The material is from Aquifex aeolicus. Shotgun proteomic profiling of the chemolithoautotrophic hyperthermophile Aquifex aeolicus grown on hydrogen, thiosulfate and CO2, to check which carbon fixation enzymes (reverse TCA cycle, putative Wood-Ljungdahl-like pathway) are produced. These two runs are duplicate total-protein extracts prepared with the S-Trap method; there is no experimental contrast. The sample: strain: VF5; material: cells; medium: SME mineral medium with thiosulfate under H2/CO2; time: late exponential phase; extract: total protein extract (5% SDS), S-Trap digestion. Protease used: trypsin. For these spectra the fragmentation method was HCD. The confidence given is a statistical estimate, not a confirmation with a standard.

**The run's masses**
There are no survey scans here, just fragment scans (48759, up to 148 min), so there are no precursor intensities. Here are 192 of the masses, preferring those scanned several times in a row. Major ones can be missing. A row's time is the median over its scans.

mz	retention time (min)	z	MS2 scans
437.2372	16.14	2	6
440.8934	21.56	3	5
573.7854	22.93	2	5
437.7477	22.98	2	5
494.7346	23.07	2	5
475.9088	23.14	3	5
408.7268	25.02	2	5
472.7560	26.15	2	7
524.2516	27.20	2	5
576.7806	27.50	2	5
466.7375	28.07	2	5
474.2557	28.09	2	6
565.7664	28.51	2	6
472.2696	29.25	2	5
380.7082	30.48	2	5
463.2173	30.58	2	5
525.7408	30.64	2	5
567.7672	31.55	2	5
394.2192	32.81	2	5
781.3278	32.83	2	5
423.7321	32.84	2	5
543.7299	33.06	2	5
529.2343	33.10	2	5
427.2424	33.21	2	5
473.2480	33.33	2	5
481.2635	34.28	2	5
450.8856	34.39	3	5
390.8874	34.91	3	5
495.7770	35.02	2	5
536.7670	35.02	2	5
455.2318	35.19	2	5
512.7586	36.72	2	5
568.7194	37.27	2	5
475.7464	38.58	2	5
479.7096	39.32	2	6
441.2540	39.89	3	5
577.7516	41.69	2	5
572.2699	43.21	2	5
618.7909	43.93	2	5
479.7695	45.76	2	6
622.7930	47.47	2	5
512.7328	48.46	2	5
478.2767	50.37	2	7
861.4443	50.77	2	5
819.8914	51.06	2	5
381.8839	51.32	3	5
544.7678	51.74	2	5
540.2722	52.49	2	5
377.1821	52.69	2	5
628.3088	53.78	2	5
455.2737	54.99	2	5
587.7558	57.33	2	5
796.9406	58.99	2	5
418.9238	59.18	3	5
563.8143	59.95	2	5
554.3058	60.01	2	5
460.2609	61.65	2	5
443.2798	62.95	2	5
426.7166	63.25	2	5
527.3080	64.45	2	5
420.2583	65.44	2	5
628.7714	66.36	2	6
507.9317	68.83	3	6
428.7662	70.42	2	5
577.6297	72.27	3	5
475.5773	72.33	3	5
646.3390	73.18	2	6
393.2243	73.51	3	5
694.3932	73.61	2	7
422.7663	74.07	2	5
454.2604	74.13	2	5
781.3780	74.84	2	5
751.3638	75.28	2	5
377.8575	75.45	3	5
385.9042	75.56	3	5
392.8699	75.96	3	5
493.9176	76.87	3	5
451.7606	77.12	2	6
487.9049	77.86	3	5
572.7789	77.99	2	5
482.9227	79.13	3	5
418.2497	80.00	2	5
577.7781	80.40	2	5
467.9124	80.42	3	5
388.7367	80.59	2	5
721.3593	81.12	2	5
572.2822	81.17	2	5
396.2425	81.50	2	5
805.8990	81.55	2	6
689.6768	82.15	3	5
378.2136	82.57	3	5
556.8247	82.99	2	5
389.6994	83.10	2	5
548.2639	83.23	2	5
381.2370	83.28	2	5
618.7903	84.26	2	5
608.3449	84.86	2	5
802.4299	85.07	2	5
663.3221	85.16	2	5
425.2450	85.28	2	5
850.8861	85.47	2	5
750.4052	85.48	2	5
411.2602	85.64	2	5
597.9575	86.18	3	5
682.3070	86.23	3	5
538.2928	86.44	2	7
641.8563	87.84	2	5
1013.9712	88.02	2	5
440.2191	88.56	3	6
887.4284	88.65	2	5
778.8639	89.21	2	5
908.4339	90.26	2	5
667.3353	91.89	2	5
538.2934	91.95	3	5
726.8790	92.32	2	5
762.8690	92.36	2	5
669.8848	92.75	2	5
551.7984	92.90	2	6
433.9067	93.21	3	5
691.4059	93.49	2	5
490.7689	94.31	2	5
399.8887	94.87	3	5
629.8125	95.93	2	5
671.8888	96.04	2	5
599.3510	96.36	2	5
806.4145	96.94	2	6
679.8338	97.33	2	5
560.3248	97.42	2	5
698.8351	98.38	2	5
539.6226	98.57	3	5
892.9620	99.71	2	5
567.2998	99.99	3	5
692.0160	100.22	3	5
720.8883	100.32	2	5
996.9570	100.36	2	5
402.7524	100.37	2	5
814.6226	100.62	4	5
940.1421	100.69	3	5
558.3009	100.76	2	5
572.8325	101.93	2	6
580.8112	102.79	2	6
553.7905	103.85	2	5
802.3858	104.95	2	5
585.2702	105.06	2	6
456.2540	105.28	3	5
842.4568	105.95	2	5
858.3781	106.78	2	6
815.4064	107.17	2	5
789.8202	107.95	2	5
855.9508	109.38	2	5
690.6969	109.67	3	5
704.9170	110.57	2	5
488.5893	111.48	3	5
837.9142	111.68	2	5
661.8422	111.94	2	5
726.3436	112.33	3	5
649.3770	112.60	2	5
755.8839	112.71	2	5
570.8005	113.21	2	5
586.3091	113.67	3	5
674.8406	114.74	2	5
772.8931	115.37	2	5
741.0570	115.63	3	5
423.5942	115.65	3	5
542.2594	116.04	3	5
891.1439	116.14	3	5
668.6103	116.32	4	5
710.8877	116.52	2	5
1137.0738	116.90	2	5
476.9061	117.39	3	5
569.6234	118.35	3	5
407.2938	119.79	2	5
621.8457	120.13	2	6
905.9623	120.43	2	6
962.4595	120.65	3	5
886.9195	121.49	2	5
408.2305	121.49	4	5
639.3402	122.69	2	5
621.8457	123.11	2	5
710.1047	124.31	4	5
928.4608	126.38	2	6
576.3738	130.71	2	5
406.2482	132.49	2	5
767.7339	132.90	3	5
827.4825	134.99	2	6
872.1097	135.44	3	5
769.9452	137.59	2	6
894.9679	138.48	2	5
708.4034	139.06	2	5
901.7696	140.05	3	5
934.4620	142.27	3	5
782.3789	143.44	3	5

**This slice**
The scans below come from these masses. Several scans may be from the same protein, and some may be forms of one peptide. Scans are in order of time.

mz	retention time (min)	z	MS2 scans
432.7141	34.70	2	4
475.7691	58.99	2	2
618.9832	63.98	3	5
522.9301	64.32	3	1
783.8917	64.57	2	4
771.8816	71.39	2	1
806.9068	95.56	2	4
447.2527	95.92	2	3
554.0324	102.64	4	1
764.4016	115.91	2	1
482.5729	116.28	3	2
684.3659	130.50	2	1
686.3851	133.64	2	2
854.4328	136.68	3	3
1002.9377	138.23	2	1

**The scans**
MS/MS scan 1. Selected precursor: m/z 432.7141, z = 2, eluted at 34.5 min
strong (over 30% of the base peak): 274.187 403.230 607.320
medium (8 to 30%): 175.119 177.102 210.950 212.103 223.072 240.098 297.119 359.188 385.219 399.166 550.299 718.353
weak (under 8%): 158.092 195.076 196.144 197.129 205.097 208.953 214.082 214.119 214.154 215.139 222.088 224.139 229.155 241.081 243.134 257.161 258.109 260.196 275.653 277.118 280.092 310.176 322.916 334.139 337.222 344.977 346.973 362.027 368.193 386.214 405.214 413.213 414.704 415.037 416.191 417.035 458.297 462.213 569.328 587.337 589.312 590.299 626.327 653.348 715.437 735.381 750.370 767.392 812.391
What each peak is:
- 175.119: y1
- 274.187: y2
- 403.230: y3
- 550.299: y4
- 275.653: y4 2+
- 607.320: y5
- 735.381: y6
- 368.193: y6 2+
- 258.109: b2
- 158.092: y1-NH3
- 257.161: y2-NH3
- 385.219: y3-H2O
- 589.312: y5-H2O
- 590.299: y5-NH3
- 718.353: y6-NH3
- 359.188: y6-H2O 2+
- 240.098: b2-H2O
- 241.081: b2-NH3
- 297.119: b3-H2O
- 177.102: internal GF-CO
- 205.097: internal GF
- 277.118: internal FE
- 334.139: internal GFE
Match: EQGFEVR
Match probability: 0.99
Probable co-eluting peptide: FKEPTLK (2+), giving y2 260.196, b3 405.214, y4 458.297, y5 587.337, y6 715.437

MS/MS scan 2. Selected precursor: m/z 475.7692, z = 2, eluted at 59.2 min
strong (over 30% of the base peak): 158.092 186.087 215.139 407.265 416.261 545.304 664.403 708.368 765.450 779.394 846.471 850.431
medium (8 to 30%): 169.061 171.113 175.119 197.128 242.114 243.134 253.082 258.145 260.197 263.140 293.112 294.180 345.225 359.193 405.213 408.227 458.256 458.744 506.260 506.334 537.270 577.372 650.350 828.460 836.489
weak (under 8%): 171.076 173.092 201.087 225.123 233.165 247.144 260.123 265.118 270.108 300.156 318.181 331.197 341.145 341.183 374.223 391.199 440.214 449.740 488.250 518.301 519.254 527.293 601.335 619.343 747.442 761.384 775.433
What each peak is:
- 260.197: y2
- 407.265: y3
- 506.334: y4
- 577.372: y5
- 664.403: y6
- 765.450: y7
- 836.489: y8
- 186.087: b2
- 747.442: y7-H2O
- 374.223: y7-H2O 2+
- 169.061: b2-NH3
- 270.108: b3-NH3
- 158.092: a2
- 173.092: internal AT
- 242.114: internal ATS-H2O
- 247.144: internal VF
- 258.145: internal SAV
- 260.123: internal ATS
- 318.181: internal AVF
- 359.193: internal TSAV
- 405.213: internal SAVF
Match: NATSAVFLK
Match probability: 0.99
Probable co-eluting peptide: VAELENFK (2+), giving b2 171.113, y2 294.180, b3 300.156, y3 408.227, y4 537.270, y5 650.350, y6 779.394, y7 850.431

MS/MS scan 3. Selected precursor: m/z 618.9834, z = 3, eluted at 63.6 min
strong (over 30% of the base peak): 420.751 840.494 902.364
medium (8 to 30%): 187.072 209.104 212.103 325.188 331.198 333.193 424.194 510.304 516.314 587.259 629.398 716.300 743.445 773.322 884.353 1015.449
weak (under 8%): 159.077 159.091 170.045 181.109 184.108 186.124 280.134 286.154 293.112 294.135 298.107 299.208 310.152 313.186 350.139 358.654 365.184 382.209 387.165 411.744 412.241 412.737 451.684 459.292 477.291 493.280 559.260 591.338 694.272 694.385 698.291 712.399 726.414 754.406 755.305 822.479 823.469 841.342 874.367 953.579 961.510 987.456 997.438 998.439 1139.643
What each peak is:
- 331.198: y3
- 459.292: y4
- 516.314: y5
- 629.398: y6
- 743.445: y7
- 840.494: y8
- 420.751: y8 2+
- 953.579: y9
- 477.291: y9 2+
- 1139.643: y11
- 209.104: b2
- 310.152: b3
- 424.194: b4
- 587.259: b5
- 294.135: b5 2+
- 716.300: b6
- 358.654: b6 2+
- 773.322: b7
- 387.165: b7 2+
- 902.364: b8
- 451.684: b8 2+
- 1015.449: b9
- 313.186: y3-H2O
- 726.414: y7-NH3
- 822.479: y8-H2O
- 823.469: y8-NH3
- 411.744: y8-H2O 2+
- 412.241: y8-NH3 2+
- 698.291: b6-H2O
- 350.139: b6-NH3 2+
- 755.305: b7-H2O
- 884.353: b8-H2O
- 997.438: b9-H2O
- 181.109: a2
- 559.260: a5
- 874.367: a8
- 987.456: a9
- 159.077: internal EG-CO
- 184.108: internal PN-CO
- 186.124: internal GK
- 187.072: internal EG
- 212.103: internal PN
- 293.112: internal YE
- 299.208: internal LGK
- 325.188: internal IPN
- 382.209: internal PNLG
- 510.304: internal PNLGK
- 998.439: b9-H2O 13C
Match: HATNYEGEIPNLGKPSK
Match probability: 0.99

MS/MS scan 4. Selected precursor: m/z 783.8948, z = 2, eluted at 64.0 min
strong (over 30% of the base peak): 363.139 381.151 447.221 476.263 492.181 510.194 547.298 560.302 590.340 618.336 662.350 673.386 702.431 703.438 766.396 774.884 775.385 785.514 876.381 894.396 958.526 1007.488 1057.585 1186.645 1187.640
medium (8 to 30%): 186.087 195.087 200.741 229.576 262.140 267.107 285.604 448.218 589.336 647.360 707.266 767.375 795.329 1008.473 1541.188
What each peak is:
- 262.140: y2
- 447.221: y4
- 560.302: y5
- 673.386: y6
- 958.526: y9
- 1057.585: y10
- 1186.645: y11
- 662.350: y12 2+
- 381.151: b3
- 510.194: b4
- 795.329: b7
- 894.396: b8
- 1007.488: b9
- 363.139: b3-H2O
- 492.181: b4-H2O
- 707.266: b6-NH3
- 876.381: b8-H2O
- 774.884: parent-H2O 2+
- 775.385: parent-NH3 2+
- 186.087: internal GQ
- 267.107: internal HE
- 1187.640: y11 13C
Match: ENHEVDAVIIGQDK
Match probability: 0.99

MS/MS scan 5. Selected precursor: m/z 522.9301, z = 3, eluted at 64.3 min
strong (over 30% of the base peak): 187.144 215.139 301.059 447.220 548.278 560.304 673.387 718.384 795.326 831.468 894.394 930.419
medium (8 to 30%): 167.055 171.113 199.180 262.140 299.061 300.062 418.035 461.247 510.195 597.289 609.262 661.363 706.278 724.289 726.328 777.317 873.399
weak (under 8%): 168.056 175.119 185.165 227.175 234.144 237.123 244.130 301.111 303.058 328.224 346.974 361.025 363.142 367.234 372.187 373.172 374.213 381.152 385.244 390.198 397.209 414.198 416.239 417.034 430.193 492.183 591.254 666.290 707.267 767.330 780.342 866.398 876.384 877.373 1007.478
Same neutral mass as scan 4, in a different charge state and at about the same time. The peaks in common include that scan's b4, b7, b8, b9, y2, y4, y5 and y6.
What each peak is:
- 262.140: y2
- 390.198: y3
- 447.220: y4
- 560.304: y5
- 673.387: y6
- 381.152: b3
- 510.195: b4
- 609.262: b5
- 724.289: b6
- 795.326: b7
- 894.394: b8
- 1007.478: b9
- 244.130: y2-H2O
- 372.187: y3-H2O
- 373.172: y3-NH3
- 430.193: y4-NH3
- 363.142: b3-H2O
- 492.183: b4-H2O
- 591.254: b5-H2O
- 706.278: b6-H2O
- 707.267: b6-NH3
- 777.317: b7-H2O
- 876.384: b8-H2O
- 877.373: b8-NH3
- 767.330: a7
- 866.398: a8
- 414.198: internal IGQD
Match: ENHEVDAVIIGQDK
Match probability: 0.99
Probable co-eluting peptide: TLIGISSGAAR (2+), giving y1 175.119, b2 215.139, b3 328.224, y4 374.213, b4 385.244, y5 461.247, y6 548.278, y7 661.363, y8 718.384, y9 831.468

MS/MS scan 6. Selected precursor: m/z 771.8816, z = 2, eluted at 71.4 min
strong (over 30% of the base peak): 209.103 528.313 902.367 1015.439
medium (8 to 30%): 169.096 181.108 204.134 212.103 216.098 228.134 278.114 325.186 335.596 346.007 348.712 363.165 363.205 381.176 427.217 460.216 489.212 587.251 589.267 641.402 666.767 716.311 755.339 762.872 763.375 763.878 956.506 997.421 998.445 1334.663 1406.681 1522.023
Against scan 3, the neutral mass is about 312.18 Da lighter. Recurring here: that scan's b2, b5, b6, b8 and b9. Moved by the same mass: scan 3's y5 to 204.134 (y2 here), y8 to 528.313 (y5 here), y9 to 641.402 (y6 here).
What each peak is:
- 204.134: y2
- 528.313: y5
- 641.402: y6
- 956.506: y9
- 1334.663: y12
- 209.103: b2
- 587.251: b5
- 716.311: b6
- 902.367: b8
- 1015.439: b9
- 997.421: b9-H2O
- 181.108: a2
- 762.872: parent-H2O 2+
- 763.375: parent-NH3 2+
- 212.103: internal PN
- 216.098: internal TN
- 228.134: internal NL
- 278.114: internal NY
- 325.186: internal IPN
- 763.878: parent-NH3 2+ 13C
Match: HATNYEGEIPNLGK
Match probability: 0.90

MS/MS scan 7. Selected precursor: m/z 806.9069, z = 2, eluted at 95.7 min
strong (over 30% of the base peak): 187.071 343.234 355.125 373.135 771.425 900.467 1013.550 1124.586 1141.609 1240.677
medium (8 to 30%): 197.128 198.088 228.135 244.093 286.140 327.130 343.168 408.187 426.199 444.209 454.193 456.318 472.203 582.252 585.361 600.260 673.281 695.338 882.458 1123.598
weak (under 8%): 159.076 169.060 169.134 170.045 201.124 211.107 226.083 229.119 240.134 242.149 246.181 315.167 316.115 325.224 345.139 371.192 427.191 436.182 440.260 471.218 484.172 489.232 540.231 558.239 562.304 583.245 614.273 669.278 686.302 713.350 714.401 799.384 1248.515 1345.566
What each peak is:
- 246.181: y2
- 343.234: y3
- 456.318: y4
- 585.361: y5
- 714.401: y6
- 771.425: y7
- 900.467: y8
- 1013.550: y9
- 1141.609: y10
- 1240.677: y11
- 187.071: b2
- 244.093: b3
- 373.135: b4
- 472.203: b5
- 600.260: b6
- 713.350: b7
- 325.224: y3-H2O
- 882.458: y8-H2O
- 1123.598: y10-H2O
- 1124.586: y10-NH3
- 562.304: y10-H2O 2+
- 169.060: b2-H2O
- 226.083: b3-H2O
- 355.125: b4-H2O
- 454.193: b5-H2O
- 582.252: b6-H2O
- 695.338: b7-H2O
- 159.076: a2
- 345.139: a4
- 444.209: a5
- 169.134: internal PV-CO
- 197.128: internal PV
- 201.124: internal EV-CO
- 211.107: internal EV-H2O
- 228.135: internal VQ
- 229.119: internal EV
- 242.149: internal QI
- 286.140: internal GEV
- 316.115: internal EGE
- 371.192: internal QIE
Match: EGGEVQIEGEELPVK
Match probability: 0.99

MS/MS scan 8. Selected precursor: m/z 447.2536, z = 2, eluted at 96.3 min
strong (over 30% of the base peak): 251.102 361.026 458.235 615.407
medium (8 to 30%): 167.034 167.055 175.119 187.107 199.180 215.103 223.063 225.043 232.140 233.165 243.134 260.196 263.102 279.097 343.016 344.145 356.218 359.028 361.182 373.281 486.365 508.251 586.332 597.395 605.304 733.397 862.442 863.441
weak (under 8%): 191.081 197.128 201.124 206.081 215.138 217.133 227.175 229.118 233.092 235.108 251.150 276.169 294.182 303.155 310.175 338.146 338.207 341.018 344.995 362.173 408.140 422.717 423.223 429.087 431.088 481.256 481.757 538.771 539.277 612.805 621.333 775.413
What each peak is:
- 260.196: y2
- 373.281: y3
- 486.365: y4
- 615.407: y5
- 279.097: b2
- 408.140: b3
- 597.395: y5-H2O
- 251.102: a2
- 338.207: internal EIL-H2O
- 356.218: internal EIL
Match: DYEILLK
Match probability: 0.99

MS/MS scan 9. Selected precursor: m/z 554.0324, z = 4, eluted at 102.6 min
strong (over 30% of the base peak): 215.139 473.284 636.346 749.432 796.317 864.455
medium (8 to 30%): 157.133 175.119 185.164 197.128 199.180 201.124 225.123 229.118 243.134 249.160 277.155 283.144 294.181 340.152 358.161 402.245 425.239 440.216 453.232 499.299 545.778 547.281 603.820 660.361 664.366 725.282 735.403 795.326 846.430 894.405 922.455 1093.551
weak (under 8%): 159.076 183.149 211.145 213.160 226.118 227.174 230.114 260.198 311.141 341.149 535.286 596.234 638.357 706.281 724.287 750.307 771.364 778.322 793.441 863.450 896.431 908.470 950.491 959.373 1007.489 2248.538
Compared with scan 4, the neutral mass is about 646.33 Da heavier. Recurring here: that scan's b7, b8 and b9. Shifted by that mass: that scan's y2 to 908.470 (y7 here), y4 to 1093.551 (y9 here).
What each peak is:
- 294.181: y2
- 793.441: y6
- 908.470: y7
- 1093.551: y9
- 547.281: y9 2+
- 603.820: y10 2+
- 660.361: y11 2+
- 724.287: b6
- 795.326: b7
- 894.405: b8
- 1007.489: b9
- 277.155: y2-NH3
- 706.281: b6-H2O
Match: ENHEVDAVIIGQDKEIEFK
Match probability: 0.90

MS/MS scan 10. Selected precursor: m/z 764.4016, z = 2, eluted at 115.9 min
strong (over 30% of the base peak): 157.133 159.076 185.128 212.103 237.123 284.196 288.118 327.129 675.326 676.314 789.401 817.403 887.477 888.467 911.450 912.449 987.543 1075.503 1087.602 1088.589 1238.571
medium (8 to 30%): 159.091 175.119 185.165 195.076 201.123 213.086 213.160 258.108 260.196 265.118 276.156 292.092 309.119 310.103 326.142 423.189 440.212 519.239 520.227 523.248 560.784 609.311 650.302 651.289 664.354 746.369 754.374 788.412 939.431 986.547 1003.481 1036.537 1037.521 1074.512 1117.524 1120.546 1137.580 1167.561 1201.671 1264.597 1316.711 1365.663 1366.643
What each peak is: nothing assigned
Match: unidentified

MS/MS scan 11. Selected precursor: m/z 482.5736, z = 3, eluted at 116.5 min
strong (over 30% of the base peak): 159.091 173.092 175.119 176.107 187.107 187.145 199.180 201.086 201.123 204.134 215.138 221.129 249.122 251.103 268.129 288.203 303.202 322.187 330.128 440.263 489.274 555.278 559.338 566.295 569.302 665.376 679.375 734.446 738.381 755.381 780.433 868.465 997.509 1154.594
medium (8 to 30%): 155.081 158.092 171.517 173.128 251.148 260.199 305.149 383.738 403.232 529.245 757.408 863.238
What each peak is:
- 204.134: y2
- 303.202: y3
- 440.263: y4
- 569.302: y5
- 755.381: y6
- 868.465: y7
- 997.509: y8
- 249.122: b2
- 187.107: y2-NH3
- 221.129: a2
- 330.128: internal AEE
- 159.091: imm W
Match: FTAEELWEHVGK
Match probability: 0.99

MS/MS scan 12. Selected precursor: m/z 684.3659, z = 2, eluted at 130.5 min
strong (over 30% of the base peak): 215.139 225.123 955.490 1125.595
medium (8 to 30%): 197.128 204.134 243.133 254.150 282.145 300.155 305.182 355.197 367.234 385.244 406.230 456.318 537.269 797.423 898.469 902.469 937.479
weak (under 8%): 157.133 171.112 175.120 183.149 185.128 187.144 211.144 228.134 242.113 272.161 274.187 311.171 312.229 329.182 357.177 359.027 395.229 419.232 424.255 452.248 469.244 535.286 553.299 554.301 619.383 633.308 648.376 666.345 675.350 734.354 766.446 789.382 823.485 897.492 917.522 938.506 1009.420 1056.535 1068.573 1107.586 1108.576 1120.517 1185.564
What each peak is:
- 204.134: y2
- 305.182: y3
- 406.230: y4
- 537.269: y5
- 797.423: y7
- 898.469: y8
- 955.490: y9
- 1068.573: y10
- 1125.595: y11
- 243.133: b2
- 300.155: b3
- 937.479: y9-H2O
- 469.244: y9-H2O 2+
- 1107.586: y11-H2O
- 1108.576: y11-NH3
- 554.301: y11-H2O 2+
- 225.123: b2-H2O
- 282.145: b3-H2O
- 395.229: b4-H2O
- 452.248: b5-H2O
- 553.299: b6-H2O
- 215.139: a2
- 272.161: a3
- 171.112: internal LG
- 228.134: internal GIG
- 329.182: internal GIGT
- 385.244: internal IGTI
- 419.232: internal GTIF
Match: ELGIGTIFMTTGK
Match probability: 0.99
Probable co-eluting peptide: IAHSPDSDDAFMFYPLVK (3+), giving b2 185.128, y4 456.318, y5 619.383, y6 766.446, y7 897.492, b10 1009.420

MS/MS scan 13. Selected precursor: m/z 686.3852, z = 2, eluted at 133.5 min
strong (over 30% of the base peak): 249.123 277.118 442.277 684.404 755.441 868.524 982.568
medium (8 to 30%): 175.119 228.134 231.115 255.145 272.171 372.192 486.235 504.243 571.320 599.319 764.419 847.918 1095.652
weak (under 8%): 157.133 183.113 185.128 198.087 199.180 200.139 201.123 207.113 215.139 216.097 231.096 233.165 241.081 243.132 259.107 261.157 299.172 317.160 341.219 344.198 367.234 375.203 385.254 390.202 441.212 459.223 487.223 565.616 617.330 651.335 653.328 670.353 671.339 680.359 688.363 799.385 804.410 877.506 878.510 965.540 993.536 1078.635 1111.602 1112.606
What each peak is:
- 175.119: y1
- 272.171: y2
- 385.254: y3
- 442.277: y4
- 571.320: y5
- 684.404: y6
- 755.441: y7
- 868.524: y8
- 982.568: y9
- 1095.652: y10
- 277.118: b2
- 390.202: b3
- 504.243: b4
- 617.330: b5
- 688.363: b6
- 255.145: y2-NH3
- 965.540: y9-NH3
- 1078.635: y10-NH3
- 259.107: b2-H2O
- 372.192: b3-H2O
- 486.235: b4-H2O
- 487.223: b4-NH3
- 599.319: b5-H2O
- 670.353: b6-H2O
- 671.339: b6-NH3
- 249.123: a2
- 157.133: internal LA-CO
- 185.128: internal LA
- 200.139: internal IN-CO
- 215.139: internal LE-CO
- 228.134: internal IN
- 233.165: internal FI-CO
- 243.132: internal LE
- 261.157: internal FI
- 299.172: internal NLA
- 341.219: internal INL
- 375.203: internal FIN
Match: EFINLALEGLPR
Match probability: 0.99

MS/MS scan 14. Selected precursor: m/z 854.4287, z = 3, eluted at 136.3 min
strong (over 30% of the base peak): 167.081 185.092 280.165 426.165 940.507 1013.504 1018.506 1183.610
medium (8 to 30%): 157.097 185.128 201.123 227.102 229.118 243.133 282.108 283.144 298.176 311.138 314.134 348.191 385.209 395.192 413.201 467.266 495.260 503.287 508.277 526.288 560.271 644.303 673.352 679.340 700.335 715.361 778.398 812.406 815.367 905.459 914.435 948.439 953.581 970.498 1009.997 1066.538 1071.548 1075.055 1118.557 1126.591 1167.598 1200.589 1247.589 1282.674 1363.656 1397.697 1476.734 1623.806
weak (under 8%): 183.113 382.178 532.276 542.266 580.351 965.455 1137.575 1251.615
What each peak is:
- 503.287: y4
- 715.361: y6
- 940.507: y8
- 1071.548: y9
- 1200.589: y10
- 1363.656: y11
- 1476.734: y12
- 1623.806: y13
- 812.406: y13 2+
- 905.459: y15 2+
- 1018.506: y17 2+
- 1075.055: y18 2+
- 1118.557: y19 2+
- 778.398: y20 3+
- 229.118: b2
- 413.201: b4
- 526.288: b5
- 1009.997: y17-NH3 2+
- 1066.538: y18-NH3 2+
- 395.192: b4-H2O
- 508.277: b5-H2O
- 201.123: a2
- 298.176: a3
- 385.209: a4
- 157.097: internal PS-CO
- 167.081: internal PS-H2O
- 185.092: internal PS
- 227.102: internal PE
- 314.134: internal PES
- 560.271: internal PESVF
- 673.352: internal PESVFL
Match: LDPSLPESVFLYEMPKPDENLK
Match probability: 0.99
Probable co-eluting peptide: FYDVGIVVDASGFYR (2+), giving b2 311.138, b3 426.165, y6 700.335, y7 815.367, y8 914.435, y9 1013.504, y10 1126.591, y11 1183.610, y12 1282.674, y13 1397.697

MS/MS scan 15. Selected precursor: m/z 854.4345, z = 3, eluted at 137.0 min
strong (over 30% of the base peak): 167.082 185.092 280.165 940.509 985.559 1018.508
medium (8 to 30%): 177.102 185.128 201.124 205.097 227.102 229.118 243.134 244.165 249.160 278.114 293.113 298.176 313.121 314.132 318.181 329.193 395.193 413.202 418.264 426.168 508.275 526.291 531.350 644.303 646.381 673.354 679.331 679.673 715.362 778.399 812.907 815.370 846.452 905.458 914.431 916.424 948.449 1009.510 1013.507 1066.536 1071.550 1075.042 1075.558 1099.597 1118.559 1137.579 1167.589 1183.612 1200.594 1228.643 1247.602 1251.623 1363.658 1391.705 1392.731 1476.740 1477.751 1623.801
Same precursor as scan 14. The peaks in common include that scan's y11, y12, y13, y15 2+, y17 2+, y18 2+, y19 2+ and y20 3+.
What each peak is:
- 715.362: y6
- 940.509: y8
- 1071.550: y9
- 1200.594: y10
- 1363.658: y11
- 1476.740: y12
- 1623.801: y13
- 905.458: y15 2+
- 1018.508: y17 2+
- 1075.042: y18 2+
- 1118.559: y19 2+
- 778.399: y20 3+
- 229.118: b2
- 413.202: b4
- 526.291: b5
- 1066.536: y18-NH3 2+
- 395.193: b4-H2O
- 508.275: b5-H2O
- 201.124: a2
- 298.176: a3
- 314.132: internal PES
- 673.354: internal PESVFL
- 1477.751: y12 13C
Match: LDPSLPESVFLYEMPKPDENLK
Match probability: 0.99

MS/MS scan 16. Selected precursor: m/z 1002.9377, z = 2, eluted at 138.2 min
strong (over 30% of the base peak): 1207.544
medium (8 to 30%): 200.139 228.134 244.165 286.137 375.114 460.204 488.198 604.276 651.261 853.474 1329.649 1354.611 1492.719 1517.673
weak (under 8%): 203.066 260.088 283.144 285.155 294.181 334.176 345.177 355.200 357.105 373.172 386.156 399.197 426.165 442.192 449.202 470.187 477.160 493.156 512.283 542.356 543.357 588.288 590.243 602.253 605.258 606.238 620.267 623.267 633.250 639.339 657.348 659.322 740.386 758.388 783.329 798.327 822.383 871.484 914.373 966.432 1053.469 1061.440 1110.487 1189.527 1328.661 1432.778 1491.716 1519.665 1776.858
What each peak is:
- 294.181: y2
- 588.288: y4
- 659.322: y5
- 822.383: y6
- 966.432: y8
- 1053.469: y9
- 1110.487: y10
- 1207.544: y11
- 604.276: y11 2+
- 1354.611: y12
- 1517.673: y13
- 203.066: b2
- 375.114: b4
- 488.198: b5
- 651.261: b6
- 798.327: b7
- 1189.527: y11-H2O
- 357.105: b4-H2O
- 470.187: b5-H2O
- 633.250: b6-H2O
- 460.204: a5
- 623.267: a6
- 260.088: internal SDG
- 286.137: internal DGL
- 334.176: internal GLY
- 373.172: internal SDGL
- 449.202: internal DGLY
Match: DSDGLYFPGSGSYAYMFK
Match probability: 0.98
Probable co-eluting peptide: NIGNLYGSEFWTYTLPK (2+), giving b2 228.134, y2 244.165, b3 285.155, b4 399.197, b5 512.283, y12 1491.716

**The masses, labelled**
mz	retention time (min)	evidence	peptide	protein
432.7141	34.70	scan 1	EQGFEVR	Uncharacterized protein (O67096)
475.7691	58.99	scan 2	NATSAVFLK	Uncharacterized protein (O67096)
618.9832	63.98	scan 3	HATNYEGEIPNLGKPSK	Uncharacterized protein (O67096)
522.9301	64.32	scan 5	ENHEVDAVIIGQDK	Uncharacterized protein (O67096)
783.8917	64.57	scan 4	ENHEVDAVIIGQDK	Uncharacterized protein (O67096)
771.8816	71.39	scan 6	HATNYEGEIPNLGK	Uncharacterized protein (O67096)
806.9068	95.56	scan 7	EGGEVQIEGEELPVK	ileS
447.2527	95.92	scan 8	DYEILLK	ileS
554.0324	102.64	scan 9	ENHEVDAVIIGQDKEIEFK	Uncharacterized protein (O67096)
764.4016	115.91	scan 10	not assigned	-
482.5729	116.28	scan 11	FTAEELWEHVGK	ileS
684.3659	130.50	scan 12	ELGIGTIFMTTGK	Uncharacterized protein (O67096)
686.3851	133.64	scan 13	EFINLALEGLPR	Uncharacterized protein (O67096)
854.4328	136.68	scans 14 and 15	LDPSLPESVFLYEMPKPDENLK	ileS
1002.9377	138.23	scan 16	DSDGLYFPGSGSYAYMFK	Uncharacterized protein (O67096)

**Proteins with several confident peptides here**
- Scans 1, 2, 3, 4, 5, 6, 9, 12, 13 and 16: 9 peptides of Uncharacterized protein (aq_966, O67096). These scans cover residues 8-33, 37-45, 60-106 and 125-137 of its 169 residues.
- Scans 7, 8, 11, 14 and 15: 4 peptides of Isoleucine--tRNA ligase (ileS, O66651). These scans cover residues 791-824, 831-837 and 896-910 of its 956 residues.